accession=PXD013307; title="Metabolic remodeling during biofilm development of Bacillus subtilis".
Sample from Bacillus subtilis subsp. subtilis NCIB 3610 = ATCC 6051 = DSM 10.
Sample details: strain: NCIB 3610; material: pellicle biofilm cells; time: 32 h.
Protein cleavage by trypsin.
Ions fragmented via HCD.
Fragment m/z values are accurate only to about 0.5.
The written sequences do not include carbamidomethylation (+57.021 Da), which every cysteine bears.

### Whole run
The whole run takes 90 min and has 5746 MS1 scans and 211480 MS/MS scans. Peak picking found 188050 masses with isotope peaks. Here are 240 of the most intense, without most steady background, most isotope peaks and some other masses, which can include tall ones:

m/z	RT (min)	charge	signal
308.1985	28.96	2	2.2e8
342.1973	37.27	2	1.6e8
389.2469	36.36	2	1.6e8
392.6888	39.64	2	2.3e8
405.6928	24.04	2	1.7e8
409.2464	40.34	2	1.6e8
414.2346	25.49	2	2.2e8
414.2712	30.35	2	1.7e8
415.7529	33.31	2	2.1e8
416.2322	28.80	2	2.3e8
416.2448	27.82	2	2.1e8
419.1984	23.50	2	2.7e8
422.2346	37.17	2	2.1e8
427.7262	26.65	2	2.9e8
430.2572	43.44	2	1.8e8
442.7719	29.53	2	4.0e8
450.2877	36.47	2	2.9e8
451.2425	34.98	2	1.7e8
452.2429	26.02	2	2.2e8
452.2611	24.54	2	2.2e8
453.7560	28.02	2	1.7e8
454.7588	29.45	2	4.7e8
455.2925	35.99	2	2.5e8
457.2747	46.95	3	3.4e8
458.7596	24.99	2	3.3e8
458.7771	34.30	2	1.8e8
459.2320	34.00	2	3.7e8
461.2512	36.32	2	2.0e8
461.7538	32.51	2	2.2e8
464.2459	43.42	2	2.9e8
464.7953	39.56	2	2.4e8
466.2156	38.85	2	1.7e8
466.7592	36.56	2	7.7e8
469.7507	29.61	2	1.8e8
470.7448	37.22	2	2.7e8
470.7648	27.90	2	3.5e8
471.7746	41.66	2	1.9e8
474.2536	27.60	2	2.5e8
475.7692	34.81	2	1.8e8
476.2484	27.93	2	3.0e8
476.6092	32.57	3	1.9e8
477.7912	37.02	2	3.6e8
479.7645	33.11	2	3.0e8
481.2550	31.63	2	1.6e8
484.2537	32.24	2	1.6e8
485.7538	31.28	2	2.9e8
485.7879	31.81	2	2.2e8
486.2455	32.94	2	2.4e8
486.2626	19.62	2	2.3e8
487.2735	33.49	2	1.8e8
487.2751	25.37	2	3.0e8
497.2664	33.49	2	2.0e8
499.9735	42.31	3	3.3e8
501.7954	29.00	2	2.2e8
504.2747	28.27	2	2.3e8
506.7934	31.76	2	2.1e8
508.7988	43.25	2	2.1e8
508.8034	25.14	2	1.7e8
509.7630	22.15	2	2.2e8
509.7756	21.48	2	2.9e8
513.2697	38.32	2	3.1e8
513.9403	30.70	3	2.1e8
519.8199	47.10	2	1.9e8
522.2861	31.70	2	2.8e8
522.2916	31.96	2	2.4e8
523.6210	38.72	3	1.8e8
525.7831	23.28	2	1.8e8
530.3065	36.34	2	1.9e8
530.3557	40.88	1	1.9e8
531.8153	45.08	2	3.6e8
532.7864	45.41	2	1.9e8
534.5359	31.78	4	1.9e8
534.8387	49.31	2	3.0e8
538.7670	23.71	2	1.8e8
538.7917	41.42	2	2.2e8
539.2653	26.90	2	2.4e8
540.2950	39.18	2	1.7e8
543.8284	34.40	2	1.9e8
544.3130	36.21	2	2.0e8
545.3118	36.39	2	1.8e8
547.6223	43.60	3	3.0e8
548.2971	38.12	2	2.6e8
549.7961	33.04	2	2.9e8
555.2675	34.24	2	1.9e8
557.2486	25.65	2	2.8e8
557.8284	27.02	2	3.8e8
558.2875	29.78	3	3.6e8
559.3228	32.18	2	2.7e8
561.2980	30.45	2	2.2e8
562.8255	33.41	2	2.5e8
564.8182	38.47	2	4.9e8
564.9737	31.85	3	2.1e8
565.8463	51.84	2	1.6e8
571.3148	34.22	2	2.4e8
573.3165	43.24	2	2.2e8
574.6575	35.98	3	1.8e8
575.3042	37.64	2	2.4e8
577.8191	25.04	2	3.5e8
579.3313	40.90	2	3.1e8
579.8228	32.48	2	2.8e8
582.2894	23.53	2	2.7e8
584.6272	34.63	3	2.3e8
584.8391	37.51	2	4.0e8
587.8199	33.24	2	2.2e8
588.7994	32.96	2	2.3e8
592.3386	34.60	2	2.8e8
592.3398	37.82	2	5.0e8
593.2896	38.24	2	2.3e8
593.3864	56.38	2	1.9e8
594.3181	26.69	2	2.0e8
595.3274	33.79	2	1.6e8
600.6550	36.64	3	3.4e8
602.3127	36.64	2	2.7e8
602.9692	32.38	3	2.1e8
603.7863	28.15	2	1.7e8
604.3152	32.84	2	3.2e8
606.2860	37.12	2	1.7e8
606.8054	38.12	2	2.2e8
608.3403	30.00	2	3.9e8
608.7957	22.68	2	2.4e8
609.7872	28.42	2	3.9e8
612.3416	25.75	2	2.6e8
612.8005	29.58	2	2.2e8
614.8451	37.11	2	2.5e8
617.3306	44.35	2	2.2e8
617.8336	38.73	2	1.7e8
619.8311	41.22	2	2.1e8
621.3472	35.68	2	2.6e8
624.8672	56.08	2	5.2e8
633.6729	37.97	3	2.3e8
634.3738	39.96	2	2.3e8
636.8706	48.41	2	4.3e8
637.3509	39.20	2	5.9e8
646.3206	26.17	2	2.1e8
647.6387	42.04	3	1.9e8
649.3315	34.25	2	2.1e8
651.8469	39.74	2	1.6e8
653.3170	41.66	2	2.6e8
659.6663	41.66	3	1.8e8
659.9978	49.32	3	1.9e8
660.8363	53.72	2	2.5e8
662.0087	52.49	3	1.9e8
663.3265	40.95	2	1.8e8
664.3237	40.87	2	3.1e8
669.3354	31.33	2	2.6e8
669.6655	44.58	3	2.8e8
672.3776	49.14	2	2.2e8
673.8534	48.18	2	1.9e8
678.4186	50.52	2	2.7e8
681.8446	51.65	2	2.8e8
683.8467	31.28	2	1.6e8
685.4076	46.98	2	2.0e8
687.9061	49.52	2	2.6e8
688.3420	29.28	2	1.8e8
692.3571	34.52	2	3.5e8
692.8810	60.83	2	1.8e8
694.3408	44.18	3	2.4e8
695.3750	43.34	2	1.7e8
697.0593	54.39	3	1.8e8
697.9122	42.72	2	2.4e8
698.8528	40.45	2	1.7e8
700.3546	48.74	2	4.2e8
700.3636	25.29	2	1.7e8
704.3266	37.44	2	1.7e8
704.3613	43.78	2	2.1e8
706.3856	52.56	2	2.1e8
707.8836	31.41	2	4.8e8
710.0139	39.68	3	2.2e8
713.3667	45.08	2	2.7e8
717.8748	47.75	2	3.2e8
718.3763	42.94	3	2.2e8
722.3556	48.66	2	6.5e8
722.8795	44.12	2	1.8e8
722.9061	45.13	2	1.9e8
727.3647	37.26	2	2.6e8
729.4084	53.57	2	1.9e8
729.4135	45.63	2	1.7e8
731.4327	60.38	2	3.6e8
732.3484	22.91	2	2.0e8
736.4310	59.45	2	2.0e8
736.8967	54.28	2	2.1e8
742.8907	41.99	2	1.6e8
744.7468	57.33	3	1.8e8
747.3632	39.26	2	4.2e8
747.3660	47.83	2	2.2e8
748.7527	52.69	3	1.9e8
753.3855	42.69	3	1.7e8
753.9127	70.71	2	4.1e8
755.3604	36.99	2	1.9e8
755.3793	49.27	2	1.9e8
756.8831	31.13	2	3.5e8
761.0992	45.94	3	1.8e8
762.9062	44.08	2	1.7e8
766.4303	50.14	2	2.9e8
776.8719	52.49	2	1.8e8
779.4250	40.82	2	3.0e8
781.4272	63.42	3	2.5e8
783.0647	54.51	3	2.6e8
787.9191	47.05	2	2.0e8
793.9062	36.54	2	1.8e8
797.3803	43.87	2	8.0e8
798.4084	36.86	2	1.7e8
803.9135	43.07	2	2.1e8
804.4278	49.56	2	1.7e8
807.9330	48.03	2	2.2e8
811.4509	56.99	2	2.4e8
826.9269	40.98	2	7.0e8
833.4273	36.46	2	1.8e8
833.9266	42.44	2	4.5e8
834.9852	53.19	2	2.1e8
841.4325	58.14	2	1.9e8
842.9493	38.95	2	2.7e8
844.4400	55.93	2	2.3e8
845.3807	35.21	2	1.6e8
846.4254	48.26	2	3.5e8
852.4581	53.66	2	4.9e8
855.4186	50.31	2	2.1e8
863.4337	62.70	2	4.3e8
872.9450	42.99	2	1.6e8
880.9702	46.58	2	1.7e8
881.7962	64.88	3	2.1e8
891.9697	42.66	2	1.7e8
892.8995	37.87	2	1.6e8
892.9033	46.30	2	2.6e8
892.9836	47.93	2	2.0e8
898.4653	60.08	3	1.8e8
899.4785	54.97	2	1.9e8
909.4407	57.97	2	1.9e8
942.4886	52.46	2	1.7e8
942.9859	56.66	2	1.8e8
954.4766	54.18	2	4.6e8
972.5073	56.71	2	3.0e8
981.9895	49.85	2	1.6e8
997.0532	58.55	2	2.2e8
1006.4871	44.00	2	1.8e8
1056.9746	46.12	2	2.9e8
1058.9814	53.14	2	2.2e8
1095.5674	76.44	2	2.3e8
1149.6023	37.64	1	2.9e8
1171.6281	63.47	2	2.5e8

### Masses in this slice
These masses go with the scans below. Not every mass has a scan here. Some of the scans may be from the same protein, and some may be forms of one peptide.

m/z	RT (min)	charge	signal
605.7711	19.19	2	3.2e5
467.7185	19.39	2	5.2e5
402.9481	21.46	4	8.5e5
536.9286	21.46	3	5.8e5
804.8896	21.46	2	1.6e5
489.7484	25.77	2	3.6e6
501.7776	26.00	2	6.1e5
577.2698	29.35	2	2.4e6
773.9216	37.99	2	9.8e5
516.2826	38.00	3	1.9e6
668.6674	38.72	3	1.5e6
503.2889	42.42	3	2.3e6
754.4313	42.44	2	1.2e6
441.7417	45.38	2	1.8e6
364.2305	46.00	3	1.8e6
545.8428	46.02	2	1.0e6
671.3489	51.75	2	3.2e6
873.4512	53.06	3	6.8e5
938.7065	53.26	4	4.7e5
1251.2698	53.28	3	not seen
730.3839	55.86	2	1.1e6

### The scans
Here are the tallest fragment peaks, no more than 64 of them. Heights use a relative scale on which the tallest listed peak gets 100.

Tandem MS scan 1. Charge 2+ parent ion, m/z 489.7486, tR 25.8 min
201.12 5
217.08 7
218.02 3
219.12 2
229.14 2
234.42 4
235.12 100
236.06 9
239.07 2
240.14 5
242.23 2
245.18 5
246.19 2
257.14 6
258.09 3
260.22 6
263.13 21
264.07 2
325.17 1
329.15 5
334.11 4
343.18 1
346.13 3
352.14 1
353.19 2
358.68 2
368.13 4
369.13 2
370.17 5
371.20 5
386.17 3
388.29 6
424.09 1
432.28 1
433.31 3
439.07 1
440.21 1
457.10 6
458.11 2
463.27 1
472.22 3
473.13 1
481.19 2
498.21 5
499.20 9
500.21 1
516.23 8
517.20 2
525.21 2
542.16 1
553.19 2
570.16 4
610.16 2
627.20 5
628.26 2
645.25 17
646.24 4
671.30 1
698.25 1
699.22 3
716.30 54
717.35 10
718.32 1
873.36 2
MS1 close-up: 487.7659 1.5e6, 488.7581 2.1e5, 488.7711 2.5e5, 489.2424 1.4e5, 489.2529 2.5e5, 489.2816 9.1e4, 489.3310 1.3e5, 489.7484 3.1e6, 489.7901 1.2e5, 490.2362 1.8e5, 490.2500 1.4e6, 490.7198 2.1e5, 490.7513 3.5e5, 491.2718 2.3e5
Candidate peptides: {"DFAEQQLK": "confident"}
Protein: Multidrug resistance ABC transporter ATP-binding/permease protein BmrA (bmrA, O06967)
Ions assigned: 260.22 (y2 +LK), 388.29 (y3 +Q), 516.23 (y4 +Q), 645.25 (y5 +E), 716.30 (y6 +A), 263.13 (b2 +DF), 334.11 (b3 +A), 242.23 (y2-H2O), 370.17 (y3-H2O), 371.20 (y3-NH3), 499.20 (y4-NH3), 245.18 (b2-H2O), 235.12 (a2), 500.21 (y4-NH3 M+1), 517.20 (y4 M+1), 646.24 (y5 M+1), 717.35 (y6 M+1)

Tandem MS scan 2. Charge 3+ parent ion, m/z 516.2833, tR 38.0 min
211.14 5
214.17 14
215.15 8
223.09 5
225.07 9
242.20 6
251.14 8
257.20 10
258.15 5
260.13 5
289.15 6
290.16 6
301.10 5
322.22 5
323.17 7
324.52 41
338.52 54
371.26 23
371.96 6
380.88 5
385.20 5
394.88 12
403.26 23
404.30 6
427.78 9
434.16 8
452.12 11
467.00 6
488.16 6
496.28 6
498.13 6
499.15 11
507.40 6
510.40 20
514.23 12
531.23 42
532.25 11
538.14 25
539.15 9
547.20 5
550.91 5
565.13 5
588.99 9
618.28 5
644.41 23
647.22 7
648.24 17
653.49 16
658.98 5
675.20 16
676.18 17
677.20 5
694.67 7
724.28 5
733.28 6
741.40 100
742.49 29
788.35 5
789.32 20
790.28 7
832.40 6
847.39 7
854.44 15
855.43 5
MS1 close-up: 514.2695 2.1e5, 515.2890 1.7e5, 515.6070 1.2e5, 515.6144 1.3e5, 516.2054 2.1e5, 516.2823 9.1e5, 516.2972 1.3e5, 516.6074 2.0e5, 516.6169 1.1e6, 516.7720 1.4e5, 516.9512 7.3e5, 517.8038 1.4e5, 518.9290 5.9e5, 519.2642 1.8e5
Candidate peptides: {"QIENAHLPIQLDR": "confident"}
Protein: Multidrug resistance ABC transporter ATP-binding/permease protein BmrA (bmrA, O06967)
Ions assigned: 403.26 (y3 +LDR), 531.23 (y4 +Q), 644.41 (y5 +I), 741.40 (y6 +P), 854.44 (y7 +L), 427.78 (y7^2), 496.28 (y8^2 +H), 588.99 (y10^2 +NA), 653.49 (y11^2 +E), 242.20 (b2 +QI), 452.12 (b8^2), 385.20 (y3-H2O), 514.23 (y4-NH3), 225.07 (b2-NH3), 394.88 (b7-H2O^2), 214.17 (a2), 371.26 (b3 or y6^2), 510.40 (p-H2O^3), 404.30 (y3 M+1), 532.25 (y4 M+1), 742.49 (y6 M+1), 855.43 (y7 M+1)

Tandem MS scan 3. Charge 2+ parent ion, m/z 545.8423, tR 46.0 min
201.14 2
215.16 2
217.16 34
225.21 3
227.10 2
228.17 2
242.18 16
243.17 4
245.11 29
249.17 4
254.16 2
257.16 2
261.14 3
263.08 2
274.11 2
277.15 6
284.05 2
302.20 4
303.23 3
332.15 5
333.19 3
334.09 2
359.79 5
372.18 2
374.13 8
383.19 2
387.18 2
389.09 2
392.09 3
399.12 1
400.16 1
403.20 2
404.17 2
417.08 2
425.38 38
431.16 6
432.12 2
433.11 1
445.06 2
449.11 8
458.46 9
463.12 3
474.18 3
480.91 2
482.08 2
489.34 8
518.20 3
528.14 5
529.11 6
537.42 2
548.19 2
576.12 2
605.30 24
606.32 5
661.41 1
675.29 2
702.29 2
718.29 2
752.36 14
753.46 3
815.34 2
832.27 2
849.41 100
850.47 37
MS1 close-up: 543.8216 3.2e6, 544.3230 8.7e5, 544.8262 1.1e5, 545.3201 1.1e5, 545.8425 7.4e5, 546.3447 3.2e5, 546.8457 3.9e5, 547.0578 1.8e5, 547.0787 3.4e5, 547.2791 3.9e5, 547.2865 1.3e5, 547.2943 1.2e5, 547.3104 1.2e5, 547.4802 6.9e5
Candidate peptides: {"LKPFFALVR": "confident"}
Protein: Multidrug resistance ABC transporter ATP-binding/permease protein BmrA (bmrA, O06967)
Ions assigned: 387.18 (y3 +LVR), 605.30 (y5 +FA), 752.36 (y6 +F), 849.41 (y7 +P), 425.38 (y7^2), 489.34 (y8^2 +K), 242.18 (b2 +LK), 225.21 (b2-NH3), 606.32 (y5 M+1), 753.46 (y6 M+1), 850.47 (y7 M+1)

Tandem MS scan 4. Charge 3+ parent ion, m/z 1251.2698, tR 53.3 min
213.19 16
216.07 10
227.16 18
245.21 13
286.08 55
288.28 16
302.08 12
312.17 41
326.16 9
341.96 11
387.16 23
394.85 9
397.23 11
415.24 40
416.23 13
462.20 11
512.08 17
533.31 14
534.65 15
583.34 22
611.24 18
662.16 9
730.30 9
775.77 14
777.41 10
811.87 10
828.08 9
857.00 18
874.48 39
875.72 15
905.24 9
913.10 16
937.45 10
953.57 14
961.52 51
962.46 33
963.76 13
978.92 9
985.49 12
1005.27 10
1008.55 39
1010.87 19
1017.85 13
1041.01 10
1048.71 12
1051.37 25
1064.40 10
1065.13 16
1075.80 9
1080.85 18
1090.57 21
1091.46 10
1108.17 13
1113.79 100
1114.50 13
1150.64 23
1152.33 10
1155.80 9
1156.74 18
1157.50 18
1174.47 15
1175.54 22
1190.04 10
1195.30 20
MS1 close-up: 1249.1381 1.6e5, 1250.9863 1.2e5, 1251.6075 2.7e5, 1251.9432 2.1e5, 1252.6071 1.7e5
Candidate peptides: {"LGDEPVDTYSLESWREHIGYVSQESPLMSGTIR": "probable"}
Protein: Multidrug resistance ABC transporter ATP-binding/permease protein BmrA (bmrA, O06967)
Ions assigned: 288.28 (y2 +IR), 533.31 (y5 +SGT), 777.41 (y7 +LM), 874.48 (y8 +P), 961.52 (y9 +S), 1090.57 (y10 +E), 286.08 (b3 +LGD), 415.24 (b4 +E), 512.08 (b5 +P), 611.24 (b6 +V), 1064.40 (b18^2), 1174.47 (b20^2 +GY), 397.23 (b4-H2O), 1080.85 (y19^2 or y28^3), 416.23 (b4 M+1), 962.46 (y9 M+1), 1091.46 (y10 M+1)

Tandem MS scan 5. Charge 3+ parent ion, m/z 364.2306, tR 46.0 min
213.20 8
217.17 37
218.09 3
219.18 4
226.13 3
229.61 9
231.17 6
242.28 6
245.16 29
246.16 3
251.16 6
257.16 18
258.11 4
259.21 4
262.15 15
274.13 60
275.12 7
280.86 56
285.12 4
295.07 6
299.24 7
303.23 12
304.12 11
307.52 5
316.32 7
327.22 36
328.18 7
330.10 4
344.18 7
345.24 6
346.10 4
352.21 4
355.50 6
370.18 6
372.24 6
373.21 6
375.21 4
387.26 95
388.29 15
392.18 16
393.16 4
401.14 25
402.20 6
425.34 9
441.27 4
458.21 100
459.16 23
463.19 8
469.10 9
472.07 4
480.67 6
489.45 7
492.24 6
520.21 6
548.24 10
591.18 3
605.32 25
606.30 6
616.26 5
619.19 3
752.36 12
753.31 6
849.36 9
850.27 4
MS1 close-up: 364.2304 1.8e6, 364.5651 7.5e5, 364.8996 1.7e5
Same neutral mass as scan 3, in a different charge state and at about the same time. Recurring here: that scan's y3, y5, y6, y7 and y7^2.
Candidate peptides: {"LKPFFALVR": "confident"}
Protein: Multidrug resistance ABC transporter ATP-binding/permease protein BmrA (bmrA, O06967)
Ions assigned: 274.13 (y2 +VR), 387.26 (y3 +L), 458.21 (y4 +A), 229.61 (y4^2), 605.32 (y5 +F), 303.23 (y5^2), 752.36 (y6 +F), 849.36 (y7 +P), 425.34 (y7^2), 257.16 (y2-NH3), 370.18 (y3-NH3), 388.29 (y3 M+1), 459.16 (y4 M+1), 606.30 (y5 M+1), 753.31 (y6 M+1), 850.27 (y7 M+1)

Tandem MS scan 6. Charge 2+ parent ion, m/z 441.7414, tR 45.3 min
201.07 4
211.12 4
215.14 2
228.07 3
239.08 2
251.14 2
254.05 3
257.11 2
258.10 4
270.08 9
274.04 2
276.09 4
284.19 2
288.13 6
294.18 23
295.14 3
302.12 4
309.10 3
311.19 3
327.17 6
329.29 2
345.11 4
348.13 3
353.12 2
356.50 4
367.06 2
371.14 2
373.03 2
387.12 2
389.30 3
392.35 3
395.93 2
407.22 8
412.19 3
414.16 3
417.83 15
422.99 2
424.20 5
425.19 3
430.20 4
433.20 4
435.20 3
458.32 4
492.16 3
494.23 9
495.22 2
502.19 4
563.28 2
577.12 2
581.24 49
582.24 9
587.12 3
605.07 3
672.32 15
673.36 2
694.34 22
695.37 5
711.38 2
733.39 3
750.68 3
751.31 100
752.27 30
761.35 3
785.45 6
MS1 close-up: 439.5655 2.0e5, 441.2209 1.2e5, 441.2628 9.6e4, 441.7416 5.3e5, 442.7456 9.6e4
Candidate peptides: {"MGISSLFK": "confident"}
Protein: Multidrug resistance ABC transporter ATP-binding/permease protein BmrA (bmrA, O06967)
Ions assigned: 294.18 (y2 +FK), 407.22 (y3 +L), 494.23 (y4 +S), 581.24 (y5 +S), 694.34 (y6 +I), 751.31 (y7 +G), 302.12 (b3 +MGI), 276.09 (y2-H2O), 563.28 (y5-H2O), 733.39 (y7-H2O), 371.14 (b4-H2O), 274.04 (a3), 495.22 (y4 M+1), 582.24 (y5 M+1), 695.37 (y6 M+1), 752.27 (y7 M+1)

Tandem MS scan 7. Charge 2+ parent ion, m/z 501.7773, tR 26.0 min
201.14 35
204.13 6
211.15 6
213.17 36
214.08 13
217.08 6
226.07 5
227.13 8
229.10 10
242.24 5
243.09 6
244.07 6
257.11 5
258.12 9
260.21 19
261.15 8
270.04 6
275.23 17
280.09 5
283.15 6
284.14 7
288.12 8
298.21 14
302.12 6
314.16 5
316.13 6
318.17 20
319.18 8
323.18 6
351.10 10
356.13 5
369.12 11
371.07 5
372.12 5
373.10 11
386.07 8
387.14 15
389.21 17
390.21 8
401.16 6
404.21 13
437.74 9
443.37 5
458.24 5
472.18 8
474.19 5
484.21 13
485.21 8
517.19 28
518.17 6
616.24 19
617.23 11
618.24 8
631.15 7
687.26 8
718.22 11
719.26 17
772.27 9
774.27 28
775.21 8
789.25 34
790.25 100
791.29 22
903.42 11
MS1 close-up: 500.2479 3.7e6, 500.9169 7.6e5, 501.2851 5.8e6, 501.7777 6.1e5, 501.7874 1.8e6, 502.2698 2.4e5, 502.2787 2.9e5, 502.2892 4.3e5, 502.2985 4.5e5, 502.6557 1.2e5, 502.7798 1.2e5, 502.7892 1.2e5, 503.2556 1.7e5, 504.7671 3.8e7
Candidate peptides: {"EVSAVIEAGK": "confident"}
Protein: Multidrug resistance ABC transporter ATP-binding/permease protein BmrA (bmrA, O06967)
Ions assigned: 204.13 (y2 +GK), 275.23 (y3 +A), 404.21 (y4 +E), 517.19 (y5 +I), 616.24 (y6 +V), 687.26 (y7 +A), 774.27 (y8 +S), 229.10 (b2 +EV), 316.13 (b3 +S), 387.14 (b4 +A), 257.11 (y3-H2O), 258.12 (y3-NH3), 386.07 (y4-H2O), 211.15 (b2-H2O), 298.21 (b3-H2O), 369.12 (b4-H2O), 201.14 (a2), 288.12 (a3), 458.24 (a5), 518.17 (y5 M+1), 775.21 (y8 M+1)

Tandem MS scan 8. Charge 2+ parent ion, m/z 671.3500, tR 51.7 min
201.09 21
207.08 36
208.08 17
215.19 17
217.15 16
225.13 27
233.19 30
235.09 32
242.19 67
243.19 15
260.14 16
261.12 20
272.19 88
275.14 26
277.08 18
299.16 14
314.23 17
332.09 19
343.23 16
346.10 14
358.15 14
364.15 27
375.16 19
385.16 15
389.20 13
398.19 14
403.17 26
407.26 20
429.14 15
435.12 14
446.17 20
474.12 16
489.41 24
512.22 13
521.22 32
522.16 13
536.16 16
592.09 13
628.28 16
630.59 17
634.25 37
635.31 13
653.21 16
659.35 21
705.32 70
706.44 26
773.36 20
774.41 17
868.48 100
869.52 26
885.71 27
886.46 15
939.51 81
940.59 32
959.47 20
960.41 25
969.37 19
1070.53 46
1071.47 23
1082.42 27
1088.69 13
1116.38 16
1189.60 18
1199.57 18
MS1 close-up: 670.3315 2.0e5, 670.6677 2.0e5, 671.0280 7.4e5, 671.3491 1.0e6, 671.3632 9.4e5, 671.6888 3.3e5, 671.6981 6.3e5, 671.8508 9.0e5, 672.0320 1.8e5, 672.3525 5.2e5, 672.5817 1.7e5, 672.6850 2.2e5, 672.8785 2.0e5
Candidate peptides: {"AAEMAYALNFIK": "confident"}
Protein: Multidrug resistance ABC transporter ATP-binding/permease protein BmrA (bmrA, O06967)
Ions assigned: 260.14 (y2 +IK), 407.26 (y3 +F), 521.22 (y4 +N), 634.25 (y5 +L), 705.32 (y6 +A), 868.48 (y7 +Y), 939.51 (y8 +A), 1070.53 (y9 +M), 1199.57 (y10 +E), 272.19 (b3 +AAE), 403.17 (b4 +M), 474.12 (b5 +A), 1082.42 (b10), 242.19 (y2-H2O), 389.20 (y3-H2O), 385.16 (b4-H2O), 375.16 (a4), 446.17 (a5), 522.16 (y4 M+1), 635.31 (y5 M+1), 706.44 (y6 M+1), 869.52 (y7 M+1), 940.59 (y8 M+1), 1071.47 (y9 M+1)

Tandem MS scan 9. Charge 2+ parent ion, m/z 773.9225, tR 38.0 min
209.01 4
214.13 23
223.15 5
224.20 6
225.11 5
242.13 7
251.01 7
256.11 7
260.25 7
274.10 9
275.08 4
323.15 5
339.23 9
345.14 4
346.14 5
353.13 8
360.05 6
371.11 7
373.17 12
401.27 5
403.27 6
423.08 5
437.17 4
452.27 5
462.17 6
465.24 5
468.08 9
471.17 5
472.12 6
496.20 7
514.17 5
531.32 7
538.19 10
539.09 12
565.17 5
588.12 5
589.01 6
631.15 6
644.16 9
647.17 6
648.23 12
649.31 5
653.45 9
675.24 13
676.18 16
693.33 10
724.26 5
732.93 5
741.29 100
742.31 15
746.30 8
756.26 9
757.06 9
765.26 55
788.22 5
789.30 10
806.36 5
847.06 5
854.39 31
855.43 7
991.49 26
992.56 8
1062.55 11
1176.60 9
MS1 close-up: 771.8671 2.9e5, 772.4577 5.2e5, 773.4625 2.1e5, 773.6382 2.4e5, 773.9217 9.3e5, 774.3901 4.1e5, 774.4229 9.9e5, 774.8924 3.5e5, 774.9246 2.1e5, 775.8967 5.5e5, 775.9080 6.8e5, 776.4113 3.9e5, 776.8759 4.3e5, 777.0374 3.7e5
The same neutral mass as scan 2, in a different charge state and at about the same time. The peaks in common include that scan's b2, y3, y4, y5, y6, y7, y8^2 and y11^2.
Candidate peptides: {"QIENAHLPIQLDR": "confident"}
Protein: Multidrug resistance ABC transporter ATP-binding/permease protein BmrA (bmrA, O06967)
Ions assigned: 403.27 (y3 +LDR), 531.32 (y4 +Q), 644.16 (y5 +I), 741.29 (y6 +P), 854.39 (y7 +L), 991.49 (y8 +H), 496.20 (y8^2), 1062.55 (y9 +A), 1176.60 (y10 +N), 653.45 (y11^2 +E), 242.13 (b2 +QI), 371.11 (b3 +E), 693.33 (b6 +NAH), 806.36 (b7 +L), 514.17 (y4-NH3), 724.26 (y6-NH3), 224.20 (b2-H2O), 353.13 (b3-H2O), 468.08 (b4-NH3), 538.19 (b5-H2O), 539.09 (b5-NH3), 675.24 (b6-H2O), 676.18 (b6-NH3), 788.22 (b7-H2O), 789.30 (b7-NH3), 214.13 (a2), 765.26 (p-H2O^2), 742.31 (y6 M+1), 855.43 (y7 M+1), 992.56 (y8 M+1)

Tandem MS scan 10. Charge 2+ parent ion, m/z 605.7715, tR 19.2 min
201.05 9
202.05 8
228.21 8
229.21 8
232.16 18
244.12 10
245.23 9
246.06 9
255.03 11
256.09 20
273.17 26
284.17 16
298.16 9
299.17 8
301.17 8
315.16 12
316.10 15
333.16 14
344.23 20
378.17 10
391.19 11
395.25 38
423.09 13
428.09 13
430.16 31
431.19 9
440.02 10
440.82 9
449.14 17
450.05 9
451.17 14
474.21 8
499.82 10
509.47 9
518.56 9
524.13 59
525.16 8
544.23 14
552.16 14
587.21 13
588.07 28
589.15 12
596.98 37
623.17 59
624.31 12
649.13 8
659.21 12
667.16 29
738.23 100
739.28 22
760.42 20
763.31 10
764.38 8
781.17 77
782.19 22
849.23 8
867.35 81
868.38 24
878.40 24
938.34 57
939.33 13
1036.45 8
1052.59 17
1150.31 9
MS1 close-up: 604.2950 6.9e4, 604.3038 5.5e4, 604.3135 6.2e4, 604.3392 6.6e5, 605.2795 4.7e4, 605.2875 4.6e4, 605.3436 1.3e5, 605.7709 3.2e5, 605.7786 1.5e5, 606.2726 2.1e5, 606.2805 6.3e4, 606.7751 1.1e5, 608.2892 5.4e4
Candidate peptides: {"ASNAEDVEYGR": "confident"}
Protein: Multidrug resistance ABC transporter ATP-binding/permease protein BmrA (bmrA, O06967)
Ions assigned: 232.16 (y2 +GR), 395.25 (y3 +Y), 524.13 (y4 +E), 623.17 (y5 +V), 738.23 (y6 +D), 867.35 (y7 +E), 938.34 (y8 +A), 1052.59 (y9 +N), 273.17 (b3 +ASN), 344.23 (b4 +A), 588.07 (b6 +ED), 1036.45 (b10), 378.17 (y3-NH3), 849.23 (y7-H2O), 255.03 (b3-H2O), 256.09 (b3-NH3), 316.10 (a4), 596.98 (p-H2O^2), 525.16 (y4 M+1), 589.15 (b6 M+1), 624.31 (y5 M+1), 739.28 (y6 M+1), 868.38 (y7 M+1), 939.33 (y8 M+1)

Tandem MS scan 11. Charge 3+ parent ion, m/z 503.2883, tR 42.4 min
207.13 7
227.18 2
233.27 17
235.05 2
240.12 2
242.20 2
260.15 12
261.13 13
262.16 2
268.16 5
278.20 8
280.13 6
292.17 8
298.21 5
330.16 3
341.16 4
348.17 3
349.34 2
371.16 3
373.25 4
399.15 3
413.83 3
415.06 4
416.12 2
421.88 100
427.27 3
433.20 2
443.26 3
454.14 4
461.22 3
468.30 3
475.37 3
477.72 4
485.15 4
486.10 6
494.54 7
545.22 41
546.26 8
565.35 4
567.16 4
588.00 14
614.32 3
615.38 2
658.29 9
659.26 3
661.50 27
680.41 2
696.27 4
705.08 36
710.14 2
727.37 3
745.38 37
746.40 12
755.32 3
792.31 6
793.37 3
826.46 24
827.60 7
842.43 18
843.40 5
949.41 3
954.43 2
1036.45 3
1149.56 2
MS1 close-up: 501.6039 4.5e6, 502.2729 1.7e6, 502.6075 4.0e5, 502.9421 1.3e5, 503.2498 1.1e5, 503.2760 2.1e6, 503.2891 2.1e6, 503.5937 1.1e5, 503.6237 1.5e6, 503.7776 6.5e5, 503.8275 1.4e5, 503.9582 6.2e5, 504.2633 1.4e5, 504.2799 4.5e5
Candidate peptides: {"VSFGYKPDQLILK": "confident"}
Protein: Multidrug resistance ABC transporter ATP-binding/permease protein BmrA (bmrA, O06967)
Ions assigned: 260.15 (y2 +LK), 614.32 (y5 +QLI), 826.46 (y7 +PD), 413.83 (y7^2), 954.43 (y8 +K), 588.00 (y10^2 +GY), 661.50 (y11^2 +F), 705.08 (y12^2 +S), 827.60 (y7 M+1)

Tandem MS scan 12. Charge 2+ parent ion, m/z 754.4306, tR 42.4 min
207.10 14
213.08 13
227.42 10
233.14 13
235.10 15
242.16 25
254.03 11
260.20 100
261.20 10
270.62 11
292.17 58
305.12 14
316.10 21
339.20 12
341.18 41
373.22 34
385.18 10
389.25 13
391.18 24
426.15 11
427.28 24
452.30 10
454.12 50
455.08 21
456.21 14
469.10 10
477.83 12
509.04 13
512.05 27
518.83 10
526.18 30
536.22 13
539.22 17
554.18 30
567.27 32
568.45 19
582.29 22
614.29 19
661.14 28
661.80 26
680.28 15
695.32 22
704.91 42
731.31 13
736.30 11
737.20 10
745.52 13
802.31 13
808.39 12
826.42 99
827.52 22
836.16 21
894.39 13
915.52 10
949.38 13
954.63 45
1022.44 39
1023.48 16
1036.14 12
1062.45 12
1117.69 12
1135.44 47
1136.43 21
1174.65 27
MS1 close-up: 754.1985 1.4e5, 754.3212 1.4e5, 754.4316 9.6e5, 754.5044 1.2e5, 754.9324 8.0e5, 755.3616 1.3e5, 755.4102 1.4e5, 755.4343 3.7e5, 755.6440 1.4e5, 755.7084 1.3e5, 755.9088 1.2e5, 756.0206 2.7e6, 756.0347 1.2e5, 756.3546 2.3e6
The same neutral mass as scan 11, in a different charge state and at about the same time. Recurring here: scan 11's y2, y5, y7, y8 and y12^2.
Candidate peptides: {"VSFGYKPDQLILK": "confident"}
Protein: Multidrug resistance ABC transporter ATP-binding/permease protein BmrA (bmrA, O06967)
Ions assigned: 260.20 (y2 +LK), 373.22 (y3 +I), 614.29 (y5 +QL), 826.42 (y7 +PD), 954.63 (y8 +K), 477.83 (y8^2), 1117.69 (y9 +Y), 1174.65 (y10 +G), 704.91 (y12^2 +SF), 391.18 (b4), 554.18 (b5 +Y), 894.39 (b8 +KPD), 1022.44 (b9 +Q), 1135.44 (b10 +L), 242.16 (y2-H2O), 316.10 (b3-H2O), 536.22 (b5-H2O), 526.18 (a5), 745.52 (p-H2O^2), 827.52 (y7 M+1), 1023.48 (b9 M+1), 1136.43 (b10 M+1)

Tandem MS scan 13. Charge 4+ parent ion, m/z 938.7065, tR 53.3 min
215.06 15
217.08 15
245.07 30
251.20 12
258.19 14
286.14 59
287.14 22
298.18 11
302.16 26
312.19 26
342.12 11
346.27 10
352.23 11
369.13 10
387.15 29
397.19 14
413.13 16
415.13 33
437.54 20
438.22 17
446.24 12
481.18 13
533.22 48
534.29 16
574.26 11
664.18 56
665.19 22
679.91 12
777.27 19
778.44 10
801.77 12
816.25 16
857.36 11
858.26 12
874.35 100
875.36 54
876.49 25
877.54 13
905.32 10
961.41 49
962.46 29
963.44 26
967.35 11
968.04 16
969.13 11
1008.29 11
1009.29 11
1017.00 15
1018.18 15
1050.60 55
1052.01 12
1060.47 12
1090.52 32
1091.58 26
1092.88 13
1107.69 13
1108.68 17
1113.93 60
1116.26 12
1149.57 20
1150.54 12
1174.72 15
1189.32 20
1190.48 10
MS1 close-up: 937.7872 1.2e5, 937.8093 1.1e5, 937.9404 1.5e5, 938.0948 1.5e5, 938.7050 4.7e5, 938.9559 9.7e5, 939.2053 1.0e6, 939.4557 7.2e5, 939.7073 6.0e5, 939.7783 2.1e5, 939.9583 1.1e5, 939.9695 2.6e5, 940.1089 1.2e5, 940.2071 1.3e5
Same neutral mass as scan 4, at another charge and at about the same time. Shared peaks include scan 4's b3, b4, b20^2, y5, y7, y8, y9 and y10.
Candidate peptides: {"LGDEPVDTYSLESWREHIGYVSQESPLMSGTIR": "confident"}
Protein: Multidrug resistance ABC transporter ATP-binding/permease protein BmrA (bmrA, O06967)
Ions assigned: 446.24 (y4), 533.22 (y5 +S), 664.18 (y6 +M), 777.27 (y7 +L), 874.35 (y8 +P), 961.41 (y9 +S), 481.18 (y9^2), 1090.52 (y10 +E), 286.14 (b3 +LGD), 415.13 (b4 +E), 1092.88 (b19^2), 1174.72 (b20^2 +Y), 857.36 (y8-NH3), 387.15 (a4), 534.29 (y5 M+1), 665.19 (y6 M+1), 778.44 (y7 M+1), 875.36 (y8 M+1), 962.46 (y9 M+1), 1091.58 (y10 M+1)

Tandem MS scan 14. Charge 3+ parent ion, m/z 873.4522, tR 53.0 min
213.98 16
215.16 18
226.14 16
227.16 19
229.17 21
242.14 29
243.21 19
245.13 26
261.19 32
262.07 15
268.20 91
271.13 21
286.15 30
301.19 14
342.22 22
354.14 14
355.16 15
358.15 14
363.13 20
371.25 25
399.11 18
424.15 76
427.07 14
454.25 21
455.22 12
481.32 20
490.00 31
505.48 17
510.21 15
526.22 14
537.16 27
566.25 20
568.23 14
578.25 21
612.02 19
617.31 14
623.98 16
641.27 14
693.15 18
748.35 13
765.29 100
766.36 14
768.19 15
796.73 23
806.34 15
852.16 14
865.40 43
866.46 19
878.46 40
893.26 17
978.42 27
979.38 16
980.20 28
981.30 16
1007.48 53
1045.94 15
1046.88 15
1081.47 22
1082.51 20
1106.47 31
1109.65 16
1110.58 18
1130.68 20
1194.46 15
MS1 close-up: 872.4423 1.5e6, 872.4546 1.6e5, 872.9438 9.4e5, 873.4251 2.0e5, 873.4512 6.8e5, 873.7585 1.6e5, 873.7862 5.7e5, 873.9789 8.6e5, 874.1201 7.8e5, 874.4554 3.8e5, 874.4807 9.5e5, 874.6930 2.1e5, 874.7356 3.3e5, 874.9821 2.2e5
Candidate peptides: {"ALLRNPSILMLDEATSSLDSQSEK": "confident"}
Protein: Multidrug resistance ABC transporter ATP-binding/permease protein BmrA (bmrA, O06967)
Ions assigned: 363.13 (y3 +SEK), 578.25 (y5 +SQ), 693.15 (y6 +D), 806.34 (y7 +L), 893.26 (y8 +S), 1081.47 (y10 +TS), 641.27 (y12^2 +EA), 454.25 (b4), 568.23 (b5 +N), 865.40 (b8 +PSI), 490.00 (b9^2 +L), 1109.65 (b10 +M), 612.02 (b11^2 +L), 866.46 (b8 M+1)

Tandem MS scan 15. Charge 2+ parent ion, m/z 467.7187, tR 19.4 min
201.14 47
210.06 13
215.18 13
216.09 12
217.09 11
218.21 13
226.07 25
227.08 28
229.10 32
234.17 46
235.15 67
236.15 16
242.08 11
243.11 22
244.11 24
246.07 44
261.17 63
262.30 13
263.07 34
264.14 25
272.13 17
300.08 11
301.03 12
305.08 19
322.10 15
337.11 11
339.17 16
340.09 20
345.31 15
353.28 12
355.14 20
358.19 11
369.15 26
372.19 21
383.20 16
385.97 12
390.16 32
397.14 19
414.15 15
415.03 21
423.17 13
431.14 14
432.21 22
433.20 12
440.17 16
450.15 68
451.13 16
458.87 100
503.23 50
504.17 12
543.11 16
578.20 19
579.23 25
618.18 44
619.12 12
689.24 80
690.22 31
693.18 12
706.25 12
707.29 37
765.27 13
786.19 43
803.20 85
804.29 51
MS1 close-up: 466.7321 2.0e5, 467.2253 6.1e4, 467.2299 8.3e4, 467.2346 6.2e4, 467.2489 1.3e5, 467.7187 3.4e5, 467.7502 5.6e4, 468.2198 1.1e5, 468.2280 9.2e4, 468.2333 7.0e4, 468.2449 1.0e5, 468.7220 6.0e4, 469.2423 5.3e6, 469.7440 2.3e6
Candidate peptides: {"MNADLENK": "confident"}
Protein: Multidrug resistance ABC transporter ATP-binding/permease protein BmrA (bmrA, O06967)
Ions assigned: 261.17 (y2 +NK), 390.16 (y3 +E), 503.23 (y4 +L), 618.18 (y5 +D), 689.24 (y6 +A), 345.31 (y6^2), 803.20 (y7 +N), 246.07 (b2 +MN), 432.21 (b4 +AD), 244.11 (y2-NH3), 372.19 (y3-H2O), 229.10 (b2-NH3), 300.08 (b3-NH3), 414.15 (b4-H2O), 415.03 (b4-NH3), 218.21 (a2), 243.11 (y2-H2O or y4-H2O^2), 458.87 (p-H2O^2), 504.17 (y4 M+1), 619.12 (y5 M+1), 690.22 (y6 M+1), 804.29 (y7 M+1)

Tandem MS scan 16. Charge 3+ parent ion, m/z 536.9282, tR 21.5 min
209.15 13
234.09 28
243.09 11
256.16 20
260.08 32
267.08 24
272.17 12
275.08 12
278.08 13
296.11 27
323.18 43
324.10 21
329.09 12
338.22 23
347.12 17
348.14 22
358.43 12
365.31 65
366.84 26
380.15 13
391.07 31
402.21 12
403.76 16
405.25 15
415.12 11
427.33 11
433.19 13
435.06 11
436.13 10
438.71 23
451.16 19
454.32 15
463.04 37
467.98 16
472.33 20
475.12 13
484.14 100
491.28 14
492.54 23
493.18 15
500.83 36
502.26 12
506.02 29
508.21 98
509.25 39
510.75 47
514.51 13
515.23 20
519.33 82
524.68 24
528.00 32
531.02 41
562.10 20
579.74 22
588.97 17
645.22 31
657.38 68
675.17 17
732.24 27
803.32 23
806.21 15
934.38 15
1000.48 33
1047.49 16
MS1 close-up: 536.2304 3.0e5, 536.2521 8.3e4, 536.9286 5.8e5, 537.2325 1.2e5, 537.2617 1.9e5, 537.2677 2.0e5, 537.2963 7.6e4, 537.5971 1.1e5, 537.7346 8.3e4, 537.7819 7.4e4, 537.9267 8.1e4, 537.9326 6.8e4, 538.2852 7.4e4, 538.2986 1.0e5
Candidate peptides: {"GTHHELMASHGLYR": "confident"}
Protein: Multidrug resistance ABC transporter ATP-binding/permease protein BmrA (bmrA, O06967)
Ions assigned: 451.16 (y3 +LYR), 508.21 (y4 +G), 645.22 (y5 +H), 323.18 (y5^2), 732.24 (y6 +S), 366.84 (y6^2), 803.32 (y7 +A), 402.21 (y7^2), 934.38 (y8 +M), 467.98 (y8^2), 1047.49 (y9 +L), 524.68 (y9^2), 588.97 (y10^2 +E), 657.38 (y11^2 +H), 484.14 (y12^3 +H), 296.11 (b3 +GTH), 562.10 (b5 +HE), 675.17 (b6 +L), 806.21 (b7 +M), 403.76 (b7^2), 278.08 (b3-H2O), 415.12 (b4-H2O), 338.22 (y2 or b6^2), 433.19 (b4 or y3-H2O), 579.74 (b11^2 or y10-H2O^2), 531.02 (p-H2O^3), 509.25 (y4 M+1)

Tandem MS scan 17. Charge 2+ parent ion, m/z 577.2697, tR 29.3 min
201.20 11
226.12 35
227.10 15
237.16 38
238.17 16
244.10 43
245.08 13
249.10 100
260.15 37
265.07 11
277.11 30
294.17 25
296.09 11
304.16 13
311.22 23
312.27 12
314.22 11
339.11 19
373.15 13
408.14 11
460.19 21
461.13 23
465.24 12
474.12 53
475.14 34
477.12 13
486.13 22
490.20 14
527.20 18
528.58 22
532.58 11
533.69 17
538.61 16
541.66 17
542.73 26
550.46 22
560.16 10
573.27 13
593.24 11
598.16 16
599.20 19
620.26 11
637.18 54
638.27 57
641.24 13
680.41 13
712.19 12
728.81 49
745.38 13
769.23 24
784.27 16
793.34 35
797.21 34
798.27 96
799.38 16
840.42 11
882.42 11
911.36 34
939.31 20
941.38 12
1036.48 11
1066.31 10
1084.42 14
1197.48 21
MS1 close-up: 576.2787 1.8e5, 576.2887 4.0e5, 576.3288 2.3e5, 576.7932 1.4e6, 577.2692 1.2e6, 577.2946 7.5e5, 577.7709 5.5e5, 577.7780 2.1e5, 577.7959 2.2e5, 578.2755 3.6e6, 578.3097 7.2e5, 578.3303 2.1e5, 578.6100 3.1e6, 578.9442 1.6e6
Candidate peptides: {"ENICYGLER": "confident"}
Protein: Multidrug resistance ABC transporter ATP-binding/permease protein BmrA (bmrA, O06967)
Ions assigned: 304.16 (y2 +ER), 474.12 (y4 +GL), 637.18 (y5 +Y), 797.21 (y6 +C), 244.10 (b2 +EN), 620.26 (y5-NH3), 339.11 (b3-H2O)

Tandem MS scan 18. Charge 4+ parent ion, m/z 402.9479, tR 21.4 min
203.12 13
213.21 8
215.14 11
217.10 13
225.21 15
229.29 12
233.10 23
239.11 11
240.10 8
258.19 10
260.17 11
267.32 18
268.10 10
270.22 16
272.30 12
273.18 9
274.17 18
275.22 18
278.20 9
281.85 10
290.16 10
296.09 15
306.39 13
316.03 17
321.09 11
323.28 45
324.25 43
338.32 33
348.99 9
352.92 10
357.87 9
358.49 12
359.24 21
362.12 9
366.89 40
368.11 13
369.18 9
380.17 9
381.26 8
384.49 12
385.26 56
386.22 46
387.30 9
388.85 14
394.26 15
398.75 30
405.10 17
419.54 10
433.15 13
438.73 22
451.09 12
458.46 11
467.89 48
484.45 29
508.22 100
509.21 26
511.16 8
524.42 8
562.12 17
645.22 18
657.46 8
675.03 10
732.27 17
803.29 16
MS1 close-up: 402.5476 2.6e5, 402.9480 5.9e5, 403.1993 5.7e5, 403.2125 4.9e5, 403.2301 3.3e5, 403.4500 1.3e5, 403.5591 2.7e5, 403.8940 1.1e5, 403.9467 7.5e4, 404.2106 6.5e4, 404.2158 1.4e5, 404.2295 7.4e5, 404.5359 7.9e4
Same neutral mass as scan 16, at another charge and at about the same time. The peaks in common include that scan's y5, y5^2, y6, y6^2, y7, y8^2, y9^2 and y11^2.
Candidate peptides: {"GTHHELMASHGLYR": "confident"}
Protein: Multidrug resistance ABC transporter ATP-binding/permease protein BmrA (bmrA, O06967)
Ions assigned: 451.09 (y3 +LYR), 508.22 (y4 +G), 645.22 (y5 +H), 323.28 (y5^2), 732.27 (y6 +S), 366.89 (y6^2), 803.29 (y7 +A), 467.89 (y8^2 +M), 524.42 (y9^2 +L), 657.46 (y11^2 +HE), 296.09 (b3 +GTH), 562.12 (b5 +HE), 321.09 (y2-NH3), 433.15 (b4 or y3-H2O), 509.21 (y4 M+1)

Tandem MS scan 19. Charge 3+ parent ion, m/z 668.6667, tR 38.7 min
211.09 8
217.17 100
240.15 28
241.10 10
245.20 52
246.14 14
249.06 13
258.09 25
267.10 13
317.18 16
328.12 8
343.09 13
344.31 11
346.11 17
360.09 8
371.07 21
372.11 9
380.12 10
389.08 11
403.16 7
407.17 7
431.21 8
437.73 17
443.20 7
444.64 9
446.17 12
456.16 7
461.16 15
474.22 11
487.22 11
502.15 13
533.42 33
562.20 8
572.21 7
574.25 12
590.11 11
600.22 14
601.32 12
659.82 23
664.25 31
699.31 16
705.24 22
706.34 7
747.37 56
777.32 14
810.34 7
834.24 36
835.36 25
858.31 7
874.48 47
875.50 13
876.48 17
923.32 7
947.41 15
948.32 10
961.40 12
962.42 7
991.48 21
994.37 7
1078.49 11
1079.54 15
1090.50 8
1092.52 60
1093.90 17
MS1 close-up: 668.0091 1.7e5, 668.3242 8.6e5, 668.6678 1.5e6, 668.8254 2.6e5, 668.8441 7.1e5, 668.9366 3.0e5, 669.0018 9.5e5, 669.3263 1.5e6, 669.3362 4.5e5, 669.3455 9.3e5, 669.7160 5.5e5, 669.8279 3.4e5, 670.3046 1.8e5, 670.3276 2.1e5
Compared with scan 4, this peptide measures about 1747.81 Da lighter. Shared peaks include that scan's y5, y7, y8, y9 and y10.
Candidate peptides: {"EHIGYVSQESPLMSGTIR": "confident"}
Protein: Multidrug resistance ABC transporter ATP-binding/permease protein BmrA (bmrA, O06967)
Ions assigned: 389.08 (y3 +TIR), 446.17 (y4 +G), 533.42 (y5 +S), 664.25 (y6 +M), 777.32 (y7 +L), 874.48 (y8 +P), 437.73 (y8^2), 961.40 (y9 +S), 1090.50 (y10 +E), 267.10 (b2 +EH), 380.12 (b3 +I), 600.22 (b5 +GY), 699.31 (b6 +V), 249.06 (b2-H2O), 572.21 (a5), 875.50 (y8 M+1), 962.42 (y9 M+1)

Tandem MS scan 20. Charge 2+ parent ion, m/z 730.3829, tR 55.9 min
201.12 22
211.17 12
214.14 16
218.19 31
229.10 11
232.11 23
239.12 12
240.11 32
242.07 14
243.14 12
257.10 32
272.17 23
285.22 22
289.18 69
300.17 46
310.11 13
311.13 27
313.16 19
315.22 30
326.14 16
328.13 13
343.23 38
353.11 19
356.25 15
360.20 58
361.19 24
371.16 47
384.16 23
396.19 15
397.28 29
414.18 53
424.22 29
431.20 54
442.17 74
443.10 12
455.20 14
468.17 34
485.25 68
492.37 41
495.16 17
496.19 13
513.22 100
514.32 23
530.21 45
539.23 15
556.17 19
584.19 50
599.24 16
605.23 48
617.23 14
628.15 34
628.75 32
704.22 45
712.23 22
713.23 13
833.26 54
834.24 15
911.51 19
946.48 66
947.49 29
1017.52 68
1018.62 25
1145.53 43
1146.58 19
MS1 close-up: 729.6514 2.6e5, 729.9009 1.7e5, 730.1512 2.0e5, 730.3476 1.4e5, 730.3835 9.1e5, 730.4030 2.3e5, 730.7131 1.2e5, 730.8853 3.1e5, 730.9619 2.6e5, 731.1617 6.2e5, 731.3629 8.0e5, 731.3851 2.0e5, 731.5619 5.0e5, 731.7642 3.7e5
Candidate peptides: {"SVQQALEVLMEGR": "confident"}
Protein: Multidrug resistance ABC transporter ATP-binding/permease protein BmrA (bmrA, O06967)
Ions assigned: 232.11 (y2 +GR), 605.23 (y5 +LME), 704.22 (y6 +V), 833.26 (y7 +E), 946.48 (y8 +L), 1017.52 (y9 +A), 1145.53 (y10 +Q), 315.22 (b3 +SVQ), 214.14 (y2-H2O), 834.24 (y7 M+1), 947.49 (y8 M+1), 1018.62 (y9 M+1), 1146.58 (y10 M+1)

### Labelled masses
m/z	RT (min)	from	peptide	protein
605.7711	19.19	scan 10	ASNAEDVEYGR	bmrA
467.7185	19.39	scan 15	MNADLENK	bmrA
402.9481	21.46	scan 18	GTHHELMASHGLYR	bmrA
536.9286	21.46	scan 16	GTHHELMASHGLYR	bmrA
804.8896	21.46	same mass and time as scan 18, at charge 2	GTHHELMASHGLYR	bmrA
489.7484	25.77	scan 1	DFAEQQLK	bmrA
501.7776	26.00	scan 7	EVSAVIEAGK	bmrA
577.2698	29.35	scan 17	ENICYGLER	bmrA
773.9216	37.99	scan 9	QIENAHLPIQLDR	bmrA
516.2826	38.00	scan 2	QIENAHLPIQLDR	bmrA
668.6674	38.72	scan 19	EHIGYVSQESPLMSGTIR	bmrA
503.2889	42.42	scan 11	VSFGYKPDQLILK	bmrA
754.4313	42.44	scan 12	VSFGYKPDQLILK	bmrA
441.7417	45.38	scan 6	MGISSLFK	bmrA
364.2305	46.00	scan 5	LKPFFALVR	bmrA
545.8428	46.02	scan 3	LKPFFALVR	bmrA
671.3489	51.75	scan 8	AAEMAYALNFIK	bmrA
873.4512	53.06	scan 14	ALLRNPSILMLDEATSSLDSQSEK	bmrA
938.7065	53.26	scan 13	LGDEPVDTYSLESWREHIGYVSQESPLMSGTIR	bmrA
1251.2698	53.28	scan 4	LGDEPVDTYSLESWREHIGYVSQESPLMSGTIR	bmrA
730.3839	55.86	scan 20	SVQQALEVLMEGR	bmrA

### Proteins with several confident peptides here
- Scans 1, 2, 3, 4, 5, 6, 7, 8, 9, 10, 11, 12, 13, 14, 15, 16, 17, 18, 19 and 20: 15 peptides of Multidrug resistance ABC transporter ATP-binding/permease protein BmrA (bmrA, O06967). These scans cover residues 12-20, 218-228, 231-238, 333-368, 400-441, 451-462, 492-528 and 558-587 of its 589 residues.